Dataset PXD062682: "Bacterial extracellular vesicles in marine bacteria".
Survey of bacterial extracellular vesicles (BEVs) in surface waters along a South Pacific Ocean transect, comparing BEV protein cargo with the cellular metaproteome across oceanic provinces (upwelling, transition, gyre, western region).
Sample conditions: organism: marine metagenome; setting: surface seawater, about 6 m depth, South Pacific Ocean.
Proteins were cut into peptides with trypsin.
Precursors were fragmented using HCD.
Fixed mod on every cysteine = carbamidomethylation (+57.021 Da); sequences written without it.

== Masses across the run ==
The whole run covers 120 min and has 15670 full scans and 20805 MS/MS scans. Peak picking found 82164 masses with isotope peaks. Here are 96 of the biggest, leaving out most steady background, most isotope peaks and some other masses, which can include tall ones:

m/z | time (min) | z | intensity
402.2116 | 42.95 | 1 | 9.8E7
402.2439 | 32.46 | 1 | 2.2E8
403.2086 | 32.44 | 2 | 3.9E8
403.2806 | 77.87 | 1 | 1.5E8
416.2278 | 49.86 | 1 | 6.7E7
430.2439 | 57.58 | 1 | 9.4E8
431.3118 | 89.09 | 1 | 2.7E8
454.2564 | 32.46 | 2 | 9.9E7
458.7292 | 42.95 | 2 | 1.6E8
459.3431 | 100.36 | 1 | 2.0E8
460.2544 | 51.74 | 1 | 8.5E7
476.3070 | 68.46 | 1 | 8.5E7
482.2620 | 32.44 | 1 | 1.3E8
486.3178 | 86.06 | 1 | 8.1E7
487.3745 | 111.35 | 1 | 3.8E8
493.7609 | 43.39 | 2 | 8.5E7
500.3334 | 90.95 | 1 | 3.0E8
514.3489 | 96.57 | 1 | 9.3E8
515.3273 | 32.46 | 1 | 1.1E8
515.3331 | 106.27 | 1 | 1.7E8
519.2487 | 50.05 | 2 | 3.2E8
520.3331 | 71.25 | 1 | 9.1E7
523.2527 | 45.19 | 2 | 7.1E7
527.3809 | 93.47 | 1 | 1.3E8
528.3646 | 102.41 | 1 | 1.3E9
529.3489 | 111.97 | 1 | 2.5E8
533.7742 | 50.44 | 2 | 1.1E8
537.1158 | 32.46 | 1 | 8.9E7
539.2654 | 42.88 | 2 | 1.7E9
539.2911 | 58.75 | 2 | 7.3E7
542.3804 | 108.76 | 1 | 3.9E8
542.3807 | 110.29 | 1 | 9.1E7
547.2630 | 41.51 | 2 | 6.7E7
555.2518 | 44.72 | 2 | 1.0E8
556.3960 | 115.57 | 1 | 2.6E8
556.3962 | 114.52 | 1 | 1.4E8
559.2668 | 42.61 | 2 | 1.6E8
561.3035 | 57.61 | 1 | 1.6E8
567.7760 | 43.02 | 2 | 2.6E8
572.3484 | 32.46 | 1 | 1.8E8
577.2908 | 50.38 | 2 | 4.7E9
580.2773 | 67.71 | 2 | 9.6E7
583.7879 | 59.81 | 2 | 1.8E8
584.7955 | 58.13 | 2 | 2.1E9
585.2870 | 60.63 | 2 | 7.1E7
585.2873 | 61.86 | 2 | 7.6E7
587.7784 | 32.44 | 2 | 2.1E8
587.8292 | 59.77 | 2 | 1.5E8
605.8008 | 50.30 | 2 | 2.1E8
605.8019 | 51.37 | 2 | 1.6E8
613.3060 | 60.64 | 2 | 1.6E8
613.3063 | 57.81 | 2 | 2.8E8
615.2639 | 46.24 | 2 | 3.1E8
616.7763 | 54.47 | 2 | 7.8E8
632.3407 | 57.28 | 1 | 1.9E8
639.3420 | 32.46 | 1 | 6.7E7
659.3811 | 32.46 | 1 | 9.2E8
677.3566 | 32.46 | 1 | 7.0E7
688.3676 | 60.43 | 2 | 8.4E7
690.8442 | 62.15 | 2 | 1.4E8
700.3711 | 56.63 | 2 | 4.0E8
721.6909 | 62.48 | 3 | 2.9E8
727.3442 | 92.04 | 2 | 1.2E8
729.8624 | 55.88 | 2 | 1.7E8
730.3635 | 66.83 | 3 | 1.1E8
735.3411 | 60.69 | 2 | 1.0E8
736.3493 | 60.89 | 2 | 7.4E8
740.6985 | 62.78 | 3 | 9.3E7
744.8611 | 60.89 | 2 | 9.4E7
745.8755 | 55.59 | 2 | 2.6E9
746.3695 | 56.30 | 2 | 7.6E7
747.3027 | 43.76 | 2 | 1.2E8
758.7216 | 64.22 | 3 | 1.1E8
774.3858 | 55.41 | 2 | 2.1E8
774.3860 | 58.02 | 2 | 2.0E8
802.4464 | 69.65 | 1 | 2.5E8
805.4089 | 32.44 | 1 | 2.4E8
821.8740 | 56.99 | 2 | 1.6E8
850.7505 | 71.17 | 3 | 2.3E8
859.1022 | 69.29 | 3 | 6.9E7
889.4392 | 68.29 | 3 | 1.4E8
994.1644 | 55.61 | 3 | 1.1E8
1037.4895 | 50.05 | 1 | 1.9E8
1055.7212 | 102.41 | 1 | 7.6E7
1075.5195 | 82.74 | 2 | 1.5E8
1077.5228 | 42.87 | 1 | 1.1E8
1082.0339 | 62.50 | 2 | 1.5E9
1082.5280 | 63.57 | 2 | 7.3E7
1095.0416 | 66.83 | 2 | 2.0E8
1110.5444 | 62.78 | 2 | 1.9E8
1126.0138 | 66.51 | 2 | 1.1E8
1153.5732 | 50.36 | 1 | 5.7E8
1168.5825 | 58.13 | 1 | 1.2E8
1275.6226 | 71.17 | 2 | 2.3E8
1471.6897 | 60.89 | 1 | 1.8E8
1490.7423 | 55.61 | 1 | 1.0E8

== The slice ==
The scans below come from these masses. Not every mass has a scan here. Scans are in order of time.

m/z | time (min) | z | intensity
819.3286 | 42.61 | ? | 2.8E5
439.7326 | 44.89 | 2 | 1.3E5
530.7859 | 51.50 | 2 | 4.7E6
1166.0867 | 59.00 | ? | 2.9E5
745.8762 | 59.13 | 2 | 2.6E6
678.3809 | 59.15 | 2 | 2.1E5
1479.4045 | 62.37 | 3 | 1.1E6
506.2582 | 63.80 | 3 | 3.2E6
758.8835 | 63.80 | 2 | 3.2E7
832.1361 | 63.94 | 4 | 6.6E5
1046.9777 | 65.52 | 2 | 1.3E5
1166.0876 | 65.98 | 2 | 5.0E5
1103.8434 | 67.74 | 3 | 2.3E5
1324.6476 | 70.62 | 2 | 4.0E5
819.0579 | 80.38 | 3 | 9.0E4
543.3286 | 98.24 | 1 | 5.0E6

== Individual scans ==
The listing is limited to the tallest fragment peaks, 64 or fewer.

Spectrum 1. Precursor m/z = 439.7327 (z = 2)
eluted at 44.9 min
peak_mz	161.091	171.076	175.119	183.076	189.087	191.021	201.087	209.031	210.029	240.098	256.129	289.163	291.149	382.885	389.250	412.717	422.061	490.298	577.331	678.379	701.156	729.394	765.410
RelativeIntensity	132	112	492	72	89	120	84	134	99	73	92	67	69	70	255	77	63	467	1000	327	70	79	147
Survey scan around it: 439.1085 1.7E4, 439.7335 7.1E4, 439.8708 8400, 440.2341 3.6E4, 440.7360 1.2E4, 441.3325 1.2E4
Call: (+42.01)-ASTSTTIR
Assignment confidence: fairly high, 95%
Runners-up: n/a
Fragment matches: 175.12 [y1] | 389.25 [y3] | 490.30 [y4] | 577.33 [y5] | 678.38 [y6] | 765.41 [y7] | 201.09 [b2] | 183.08 [b2-H2O] | 161.09 [int. ST-CO] | 171.08 [int. ST-H2O] | 189.09 [int. ST]

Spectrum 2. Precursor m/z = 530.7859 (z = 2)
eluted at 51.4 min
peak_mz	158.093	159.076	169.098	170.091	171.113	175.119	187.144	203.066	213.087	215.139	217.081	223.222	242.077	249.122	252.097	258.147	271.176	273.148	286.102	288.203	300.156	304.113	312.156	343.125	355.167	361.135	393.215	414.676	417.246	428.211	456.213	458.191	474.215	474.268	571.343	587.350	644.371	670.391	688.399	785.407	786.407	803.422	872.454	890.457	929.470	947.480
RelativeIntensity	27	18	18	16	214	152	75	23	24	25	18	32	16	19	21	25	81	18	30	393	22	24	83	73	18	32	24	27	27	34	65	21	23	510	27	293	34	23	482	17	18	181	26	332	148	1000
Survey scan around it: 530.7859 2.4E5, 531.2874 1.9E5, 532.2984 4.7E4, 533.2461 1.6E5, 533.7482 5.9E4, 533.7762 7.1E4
Call: GLSSEIADRI
Assignment confidence: high, 98%
Runners-up: n/a
Fragment matches: 288.20 [y2] | 474.27 [y4] | 587.35 [y5] | 803.42 [y7] | 890.46 [y8] | 171.11 [b2] | 258.15 [b3] | 474.22 [b5] | 929.47 [b9] | 271.18 [y2-NH3] | 785.41 [y7-H2O] | 786.41 [y7-NH3] | 393.22 [y7-H2O^2] | 872.45 [y8-H2O] | 456.21 [b5-H2O] | 217.08 [int. SE] | 286.10 [int. SSE-H2O] | 300.16 [int. IAD] | 304.11 [int. SSE]

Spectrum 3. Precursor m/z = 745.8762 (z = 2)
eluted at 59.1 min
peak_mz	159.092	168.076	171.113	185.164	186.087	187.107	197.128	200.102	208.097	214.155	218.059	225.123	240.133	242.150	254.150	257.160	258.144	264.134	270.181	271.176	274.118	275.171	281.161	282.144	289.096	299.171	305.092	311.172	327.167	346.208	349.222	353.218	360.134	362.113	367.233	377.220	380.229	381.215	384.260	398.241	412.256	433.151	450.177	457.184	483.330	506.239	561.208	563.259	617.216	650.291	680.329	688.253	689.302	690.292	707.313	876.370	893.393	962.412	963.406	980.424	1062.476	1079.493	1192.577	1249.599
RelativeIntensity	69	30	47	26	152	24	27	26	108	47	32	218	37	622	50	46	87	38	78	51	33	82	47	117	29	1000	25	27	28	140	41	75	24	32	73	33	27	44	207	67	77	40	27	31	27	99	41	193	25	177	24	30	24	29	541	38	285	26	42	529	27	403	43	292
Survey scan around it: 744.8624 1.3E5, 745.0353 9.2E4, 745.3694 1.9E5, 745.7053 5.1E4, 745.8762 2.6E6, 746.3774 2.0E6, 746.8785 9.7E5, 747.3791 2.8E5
Call: LQGIVSWGSGCAQK
Assignment confidence: high, 99%
Runners-up: n/a
Fragment matches: 275.17 [y2] | 346.21 [y3] | 506.24 [y4] | 563.26 [y5] | 650.29 [y6] | 707.31 [y7] | 893.39 [y8] | 980.42 [y9] | 1079.49 [y10] | 1192.58 [y11] | 1249.60 [y12] | 242.15 [b2] | 299.17 [b3] | 412.26 [b4] | 257.16 [y2-H2O] | 258.14 [y2-NH3] | 689.30 [y7-H2O] | 690.29 [y7-NH3] | 876.37 [y8-NH3] | 962.41 [y9-H2O] | 963.41 [y9-NH3] | 1062.48 [y10-NH3] | 680.33 [y13-H2O^2] | 225.12 [b2-NH3] | 281.16 [b3-H2O] | 282.14 [b3-NH3] | 214.16 [a2] | 271.18 [a3] | 384.26 [a4] | 171.11 [int. GI] | 186.09 [int. QG] | 187.11 [int. VS] | 200.10 [int. AQ] | 218.06 [int. GC] | 270.18 [int. GIV] | 274.12 [int. SW] | 289.10 [int. GCA] | 305.09 [int. SGC] | 360.13 [int. CAQ] | 362.11 [int. GSGC] | 398.24 [int. QGIV] | 159.09 [W immonium]

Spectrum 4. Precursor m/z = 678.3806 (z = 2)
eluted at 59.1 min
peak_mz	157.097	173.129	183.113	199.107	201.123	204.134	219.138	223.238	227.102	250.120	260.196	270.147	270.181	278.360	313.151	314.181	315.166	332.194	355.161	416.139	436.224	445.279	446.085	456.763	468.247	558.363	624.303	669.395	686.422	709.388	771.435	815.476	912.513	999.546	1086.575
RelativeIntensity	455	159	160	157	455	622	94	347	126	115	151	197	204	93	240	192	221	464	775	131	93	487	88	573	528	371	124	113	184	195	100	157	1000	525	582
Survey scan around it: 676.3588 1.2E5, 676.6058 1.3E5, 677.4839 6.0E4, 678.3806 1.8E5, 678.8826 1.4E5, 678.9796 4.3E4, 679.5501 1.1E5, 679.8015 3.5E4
Call: GVISSPEQLIQGK
Assignment confidence: high, 99%
Runners-up: n/a
Fragment matches: 204.13 [y2] | 332.19 [y3] | 445.28 [y4] | 558.36 [y5] | 686.42 [y6] | 815.48 [y7] | 912.51 [y8] | 456.76 [y8^2] | 999.55 [y9] | 1086.58 [y10] | 157.10 [b2] | 270.18 [b3] | 314.18 [y3-H2O] | 315.17 [y3-NH3] | 669.40 [y6-NH3] | 173.13 [int. IS-CO] | 183.11 [int. IS-H2O] | 199.11 [int. PE-CO] | 201.12 [int. IS] | 227.10 [int. PE] | 355.16 [int. PEQ] | 468.25 [int. PEQL] | 709.39 [int. PEQLIQ]

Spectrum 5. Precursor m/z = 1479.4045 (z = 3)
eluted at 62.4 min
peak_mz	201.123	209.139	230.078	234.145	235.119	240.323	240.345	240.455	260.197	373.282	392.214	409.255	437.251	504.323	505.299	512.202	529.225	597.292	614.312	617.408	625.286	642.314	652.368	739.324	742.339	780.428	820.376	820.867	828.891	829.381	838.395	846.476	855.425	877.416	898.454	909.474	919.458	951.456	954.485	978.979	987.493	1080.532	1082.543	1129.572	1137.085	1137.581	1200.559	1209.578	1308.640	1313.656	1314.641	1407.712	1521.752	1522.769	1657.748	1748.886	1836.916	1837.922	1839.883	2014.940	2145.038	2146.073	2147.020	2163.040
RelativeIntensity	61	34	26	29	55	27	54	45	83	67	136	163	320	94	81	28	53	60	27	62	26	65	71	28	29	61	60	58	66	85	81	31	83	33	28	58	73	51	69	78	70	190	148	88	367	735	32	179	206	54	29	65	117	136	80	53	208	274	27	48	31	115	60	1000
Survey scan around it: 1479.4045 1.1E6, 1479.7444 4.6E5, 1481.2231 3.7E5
Call: LGEDNINVVEGNEQFISASKSIVH(+15.99)PSYNSNTLNNDIMLIK selected as M+3
Assignment confidence: fairly high, 90%
Runners-up: n/a
Fragment matches: 260.20 [y2] | 373.28 [y3] | 504.32 [y4] | 617.41 [y5] | 846.48 [y7] | 1836.92 [y16] | 529.23 [b5] | 642.31 [b6] | 855.43 [b8] | 954.49 [b9] | 2145.04 [b20] | 512.20 [b5-NH3] | 625.29 [b6-NH3] | 739.32 [b7-NH3] | 838.40 [b8-NH3] | 614.31 [a6] | 1837.92 [y16+i]

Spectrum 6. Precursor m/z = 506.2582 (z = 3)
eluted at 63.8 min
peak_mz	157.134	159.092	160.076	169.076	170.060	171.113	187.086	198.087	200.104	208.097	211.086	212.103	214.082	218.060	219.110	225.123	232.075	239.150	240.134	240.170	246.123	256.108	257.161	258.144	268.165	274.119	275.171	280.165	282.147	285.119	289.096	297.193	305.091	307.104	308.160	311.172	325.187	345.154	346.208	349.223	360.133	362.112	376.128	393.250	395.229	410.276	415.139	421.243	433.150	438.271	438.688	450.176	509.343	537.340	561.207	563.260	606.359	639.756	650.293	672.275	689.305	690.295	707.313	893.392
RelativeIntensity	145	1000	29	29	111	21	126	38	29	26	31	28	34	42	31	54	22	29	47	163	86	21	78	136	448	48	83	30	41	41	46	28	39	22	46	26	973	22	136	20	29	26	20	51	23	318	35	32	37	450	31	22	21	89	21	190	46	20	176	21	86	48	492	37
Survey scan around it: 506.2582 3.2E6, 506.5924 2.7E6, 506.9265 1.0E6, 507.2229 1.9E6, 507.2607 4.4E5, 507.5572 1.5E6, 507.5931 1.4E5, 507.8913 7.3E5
Relative to scan 3, this peptide measures about 26.01 Da heavier. The peaks in common include scan 3's y2, y3, y5, y6, y7 and y8. Shifted by that mass: that scan's b2 to 268.17, b3 to 325.19, b4 to 438.27.
Call: (+26.02)-LQGIVSWGSGCAQK
Assignment confidence: fairly high, 90%
Runners-up: n/a
Fragment matches: 275.17 [y2] | 346.21 [y3] | 563.26 [y5] | 650.29 [y6] | 707.31 [y7] | 893.39 [y8] | 268.17 [b2] | 325.19 [b3] | 438.27 [b4] | 537.34 [b5] | 257.16 [y2-H2O] | 258.14 [y2-NH3] | 689.31 [y7-H2O] | 345.15 [y7-H2O^2] | 438.69 [y8-NH3^2] | 308.16 [b3-NH3] | 421.24 [b4-NH3] | 606.36 [b6-H2O] | 240.17 [a2] | 297.19 [a3] | 410.28 [a4] | 509.34 [a5] | 171.11 [int. GI] | 200.10 [int. AQ] | 218.06 [int. GC] | 232.08 [int. CA] | 246.12 [int. SW-CO] | 256.11 [int. SW-H2O] | 274.12 [int. SW] | 289.10 [int. GCA] | 305.09 [int. SGC] | 360.13 [int. CAQ] | 362.11 [int. GSGC] | 376.13 [int. SGCA] | 159.09 [W immonium]

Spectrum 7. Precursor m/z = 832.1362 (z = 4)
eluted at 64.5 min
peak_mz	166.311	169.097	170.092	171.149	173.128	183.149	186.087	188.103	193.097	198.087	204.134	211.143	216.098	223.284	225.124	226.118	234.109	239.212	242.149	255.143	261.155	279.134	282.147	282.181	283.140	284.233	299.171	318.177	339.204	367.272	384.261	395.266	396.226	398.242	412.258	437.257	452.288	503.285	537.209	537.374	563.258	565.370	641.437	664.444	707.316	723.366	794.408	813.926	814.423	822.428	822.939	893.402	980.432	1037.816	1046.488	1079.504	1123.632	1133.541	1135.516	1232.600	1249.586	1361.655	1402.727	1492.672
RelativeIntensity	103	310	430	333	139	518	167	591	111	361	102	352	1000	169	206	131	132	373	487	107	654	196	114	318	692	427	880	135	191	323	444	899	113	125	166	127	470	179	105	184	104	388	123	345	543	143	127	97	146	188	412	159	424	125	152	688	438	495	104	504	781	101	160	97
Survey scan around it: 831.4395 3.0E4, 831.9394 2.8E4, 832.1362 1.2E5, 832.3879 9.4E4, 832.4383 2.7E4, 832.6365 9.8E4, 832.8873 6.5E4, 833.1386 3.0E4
Call: APILSDSSCKSAYPGQITSNM(+15.99)FCAGYLEGGK
Assignment confidence: fairly high, 85%
Runners-up: n/a
Fragment matches: 204.13 [y2] | 261.16 [y3] | 503.29 [y5] | 723.37 [y7] | 794.41 [y8] | 169.10 [b2] | 282.18 [b3] | 395.27 [b4] | 367.27 [a4]

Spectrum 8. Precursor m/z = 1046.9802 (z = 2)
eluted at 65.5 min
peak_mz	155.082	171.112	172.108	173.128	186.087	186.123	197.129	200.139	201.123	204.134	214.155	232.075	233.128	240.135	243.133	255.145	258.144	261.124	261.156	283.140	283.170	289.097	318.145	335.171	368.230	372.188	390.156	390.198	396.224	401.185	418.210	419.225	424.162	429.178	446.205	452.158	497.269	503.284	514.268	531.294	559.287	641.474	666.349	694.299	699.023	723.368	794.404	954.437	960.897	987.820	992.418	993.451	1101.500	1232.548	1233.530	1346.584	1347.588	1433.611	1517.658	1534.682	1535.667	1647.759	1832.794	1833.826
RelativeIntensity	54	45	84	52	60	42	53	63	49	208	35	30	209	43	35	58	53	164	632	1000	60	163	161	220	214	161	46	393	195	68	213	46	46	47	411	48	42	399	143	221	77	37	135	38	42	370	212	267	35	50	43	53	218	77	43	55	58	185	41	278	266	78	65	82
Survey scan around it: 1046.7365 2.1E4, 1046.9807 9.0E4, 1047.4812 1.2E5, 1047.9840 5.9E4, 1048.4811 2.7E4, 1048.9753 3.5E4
Compared with scan 7, the neutral mass is about 1232.57 Da lighter. The peaks in common include scan 7's y2, y3, y5, y7 and y8.
Call: YPGQITSNMFCAGYLEGGK
Assignment confidence: high, 99%
Runners-up: n/a
Fragment matches: 204.13 [y2] | 261.16 [y3] | 390.20 [y4] | 503.28 [y5] | 666.35 [y6] | 723.37 [y7] | 794.40 [y8] | 954.44 [y9] | 1101.50 [y10] | 1232.55 [y11] | 1346.58 [y12] | 1433.61 [y13] | 1534.68 [y14] | 1647.76 [y15] | 261.12 [b2] | 318.15 [b3] | 446.21 [b4] | 559.29 [b5] | 1832.79 [b16] | 186.12 [y2-H2O] | 372.19 [y4-H2O] | 1517.66 [y14-NH3] | 429.18 [b4-NH3] | 233.13 [a2] | 418.21 [a4] | 531.29 [a5] | 155.08 [int. PG] | 186.09 [int. GQ] | 232.08 [int. CA] | 243.13 [int. LE] | 283.14 [int. PGQ] | 289.10 [int. CAG] | 396.22 [int. PGQI] | 452.16 [int. CAGY] | 497.27 [int. PGQIT] | 1347.59 [y12+i]

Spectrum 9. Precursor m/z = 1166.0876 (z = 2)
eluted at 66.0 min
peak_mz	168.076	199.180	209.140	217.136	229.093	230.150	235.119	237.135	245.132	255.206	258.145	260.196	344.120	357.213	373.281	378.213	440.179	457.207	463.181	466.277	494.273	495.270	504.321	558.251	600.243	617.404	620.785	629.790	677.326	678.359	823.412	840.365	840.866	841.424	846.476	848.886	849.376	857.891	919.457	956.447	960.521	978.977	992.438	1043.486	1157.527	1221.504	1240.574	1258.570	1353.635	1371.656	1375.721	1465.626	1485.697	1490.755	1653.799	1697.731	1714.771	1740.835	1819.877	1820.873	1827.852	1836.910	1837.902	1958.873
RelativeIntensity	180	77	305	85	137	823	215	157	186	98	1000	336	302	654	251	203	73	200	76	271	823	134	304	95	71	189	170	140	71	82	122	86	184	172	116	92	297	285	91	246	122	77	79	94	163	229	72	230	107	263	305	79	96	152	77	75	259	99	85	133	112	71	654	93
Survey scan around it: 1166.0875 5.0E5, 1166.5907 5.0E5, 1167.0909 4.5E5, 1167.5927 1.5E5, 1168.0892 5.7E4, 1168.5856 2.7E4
Call: KIHEQ(+0.98)YNEAGSIAEQAISSVR
Assignment confidence: very low, 20%
Runners-up: KIHEQYN(+0.98)EAGSIAEQAISSVR (very low, 15%)
Same sequence; the site is what is uncertain.
Fragment matches (best match): 960.52 [y9] | 1043.49 [b8] | 1258.57 [b11] | 629.79 [b11^2] | 1371.66 [b12] | 620.79 [b11-H2O^2] | 1353.64 [b12-H2O] | 677.33 [b12-H2O^2]

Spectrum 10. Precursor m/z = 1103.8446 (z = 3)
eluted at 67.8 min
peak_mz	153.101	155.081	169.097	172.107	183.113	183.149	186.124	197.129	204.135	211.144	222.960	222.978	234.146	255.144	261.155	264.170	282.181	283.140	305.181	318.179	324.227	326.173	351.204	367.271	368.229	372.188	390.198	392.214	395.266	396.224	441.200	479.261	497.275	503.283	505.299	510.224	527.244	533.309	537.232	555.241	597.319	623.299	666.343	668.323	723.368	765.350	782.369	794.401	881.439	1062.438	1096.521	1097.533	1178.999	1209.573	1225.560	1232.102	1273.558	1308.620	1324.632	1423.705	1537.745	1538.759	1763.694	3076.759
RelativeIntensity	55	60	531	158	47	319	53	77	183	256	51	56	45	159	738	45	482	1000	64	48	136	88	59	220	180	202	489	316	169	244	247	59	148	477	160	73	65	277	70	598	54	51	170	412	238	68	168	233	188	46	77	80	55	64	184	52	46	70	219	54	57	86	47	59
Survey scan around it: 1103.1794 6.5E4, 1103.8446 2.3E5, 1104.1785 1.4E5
Relative to scan 7, this peptide measures about 16.00 Da lighter. The peaks in common include scan 7's b2, b3, b4, y2, y3, y5, y7 and y8.
Call: APILSDSSCKSAYPGQITSNMFCAGYLEGGK
Assignment confidence: fairly high, 90%
Runners-up: n/a
Fragment matches: 204.14 [y2] | 261.16 [y3] | 390.20 [y4] | 503.28 [y5] | 666.34 [y6] | 723.37 [y7] | 794.40 [y8] | 169.10 [b2] | 282.18 [b3] | 395.27 [b4] | 597.32 [b6] | 186.12 [y2-H2O] | 372.19 [y4-H2O] | 264.17 [b3-H2O] | 367.27 [a4] | 283.14 [int. PGQ] | 324.23 [int. PIL] | 396.22 [int. PGQI] | 497.28 [int. PGQIT]

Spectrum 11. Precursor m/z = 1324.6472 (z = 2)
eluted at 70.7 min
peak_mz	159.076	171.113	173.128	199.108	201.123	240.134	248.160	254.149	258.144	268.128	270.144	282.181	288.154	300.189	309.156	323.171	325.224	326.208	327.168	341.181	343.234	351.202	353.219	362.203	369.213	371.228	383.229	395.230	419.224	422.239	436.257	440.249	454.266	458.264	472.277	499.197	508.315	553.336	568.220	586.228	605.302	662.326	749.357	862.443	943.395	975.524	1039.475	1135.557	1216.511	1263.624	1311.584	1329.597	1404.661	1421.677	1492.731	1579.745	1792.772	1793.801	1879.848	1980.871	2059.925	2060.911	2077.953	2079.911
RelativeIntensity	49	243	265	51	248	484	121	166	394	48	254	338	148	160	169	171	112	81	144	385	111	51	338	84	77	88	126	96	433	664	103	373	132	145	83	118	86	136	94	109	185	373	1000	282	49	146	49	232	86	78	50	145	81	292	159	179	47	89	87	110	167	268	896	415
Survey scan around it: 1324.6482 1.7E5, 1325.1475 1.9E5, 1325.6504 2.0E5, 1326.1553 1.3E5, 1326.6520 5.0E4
Call: VASISLPTS(-18.01)CASAGTQCLISGWGNTK
Assignment confidence: medium, 80%
Runners-up: VASISLPT(-18.01)SCASAGTQCLISGWGNTK (very low, 5%)
Same sequence; the site is what is uncertain.
Fragment matches (best match): 248.16 [y2] | 362.20 [y3] | 419.22 [y4] | 605.30 [y5] | 662.33 [y6] | 749.36 [y7] | 862.44 [y8] | 975.52 [y9] | 1135.56 [y10] | 1263.62 [y11] | 1421.68 [y13] | 1492.73 [y14] | 1579.75 [y15] | 1879.85 [y18] | 1980.87 [y19] | 2077.95 [y20] | 1039.48 [y20^2] | 171.11 [b2] | 258.14 [b3] | 371.23 [b4] | 458.26 [b5] | 1404.66 [y13-NH3] | 1793.80 [y17-NH3] | 2059.93 [y20-H2O] | 2060.91 [y20-NH3] | 240.13 [b3-H2O] | 353.22 [b4-H2O] | 440.25 [b5-H2O] | 553.34 [b6-H2O] | 343.23 [a4] | 159.08 [int. AS] | 173.13 [int. SI-CO] | 199.11 [int. PT] | 201.12 [int. SI] | 268.13 [int. PTS(-18.01)] | 270.14 [int. SIS-H2O] | 288.15 [int. SIS] | 499.20 [int. PTS(-18.01)CA] | 586.23 [int. PTS(-18.01)CAS]

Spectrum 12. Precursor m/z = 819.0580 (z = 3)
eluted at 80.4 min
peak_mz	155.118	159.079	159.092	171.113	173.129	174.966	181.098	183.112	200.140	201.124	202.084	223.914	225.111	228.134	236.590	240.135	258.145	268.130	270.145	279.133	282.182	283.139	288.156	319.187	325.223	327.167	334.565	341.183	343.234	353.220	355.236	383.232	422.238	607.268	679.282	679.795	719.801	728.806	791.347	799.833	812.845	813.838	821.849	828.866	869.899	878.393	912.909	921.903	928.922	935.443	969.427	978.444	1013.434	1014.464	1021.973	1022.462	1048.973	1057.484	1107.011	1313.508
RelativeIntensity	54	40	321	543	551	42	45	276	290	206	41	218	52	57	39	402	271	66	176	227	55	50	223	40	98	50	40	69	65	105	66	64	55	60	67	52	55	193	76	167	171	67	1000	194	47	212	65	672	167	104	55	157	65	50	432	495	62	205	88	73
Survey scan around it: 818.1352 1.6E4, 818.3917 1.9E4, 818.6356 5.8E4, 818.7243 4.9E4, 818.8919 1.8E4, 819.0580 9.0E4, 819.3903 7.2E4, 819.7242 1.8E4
Call: no peptide assigned

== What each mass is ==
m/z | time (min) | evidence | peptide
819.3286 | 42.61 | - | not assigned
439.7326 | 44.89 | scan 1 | (+42.01)-ASTSTTIR
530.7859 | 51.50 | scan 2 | GLSSEIADRI
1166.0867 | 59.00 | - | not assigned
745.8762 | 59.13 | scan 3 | LQGIVSWGSGCAQK
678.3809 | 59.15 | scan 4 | GVISSPEQLIQGK
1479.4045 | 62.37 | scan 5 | LGEDNINVVEGNEQFISASKSIVH(+15.99)PSYNSNTLNNDIMLIK selected as M+3
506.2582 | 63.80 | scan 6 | (+26.02)-LQGIVSWGSGCAQK
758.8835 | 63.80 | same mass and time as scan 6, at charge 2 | (+26.02)-LQGIVSWGSGCAQK
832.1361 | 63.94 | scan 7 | APILSDSSCKSAYPGQITSNM(+15.99)FCAGYLEGGK
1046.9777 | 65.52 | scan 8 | YPGQITSNMFCAGYLEGGK
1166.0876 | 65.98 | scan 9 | KIHEQ(+0.98)YNEAGSIAEQAISSVR (only a guess)
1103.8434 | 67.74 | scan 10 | APILSDSSCKSAYPGQITSNMFCAGYLEGGK
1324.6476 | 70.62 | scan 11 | VASISLPTS(-18.01)CASAGTQCLISGWGNTK (site uncertain)
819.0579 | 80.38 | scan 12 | not assigned
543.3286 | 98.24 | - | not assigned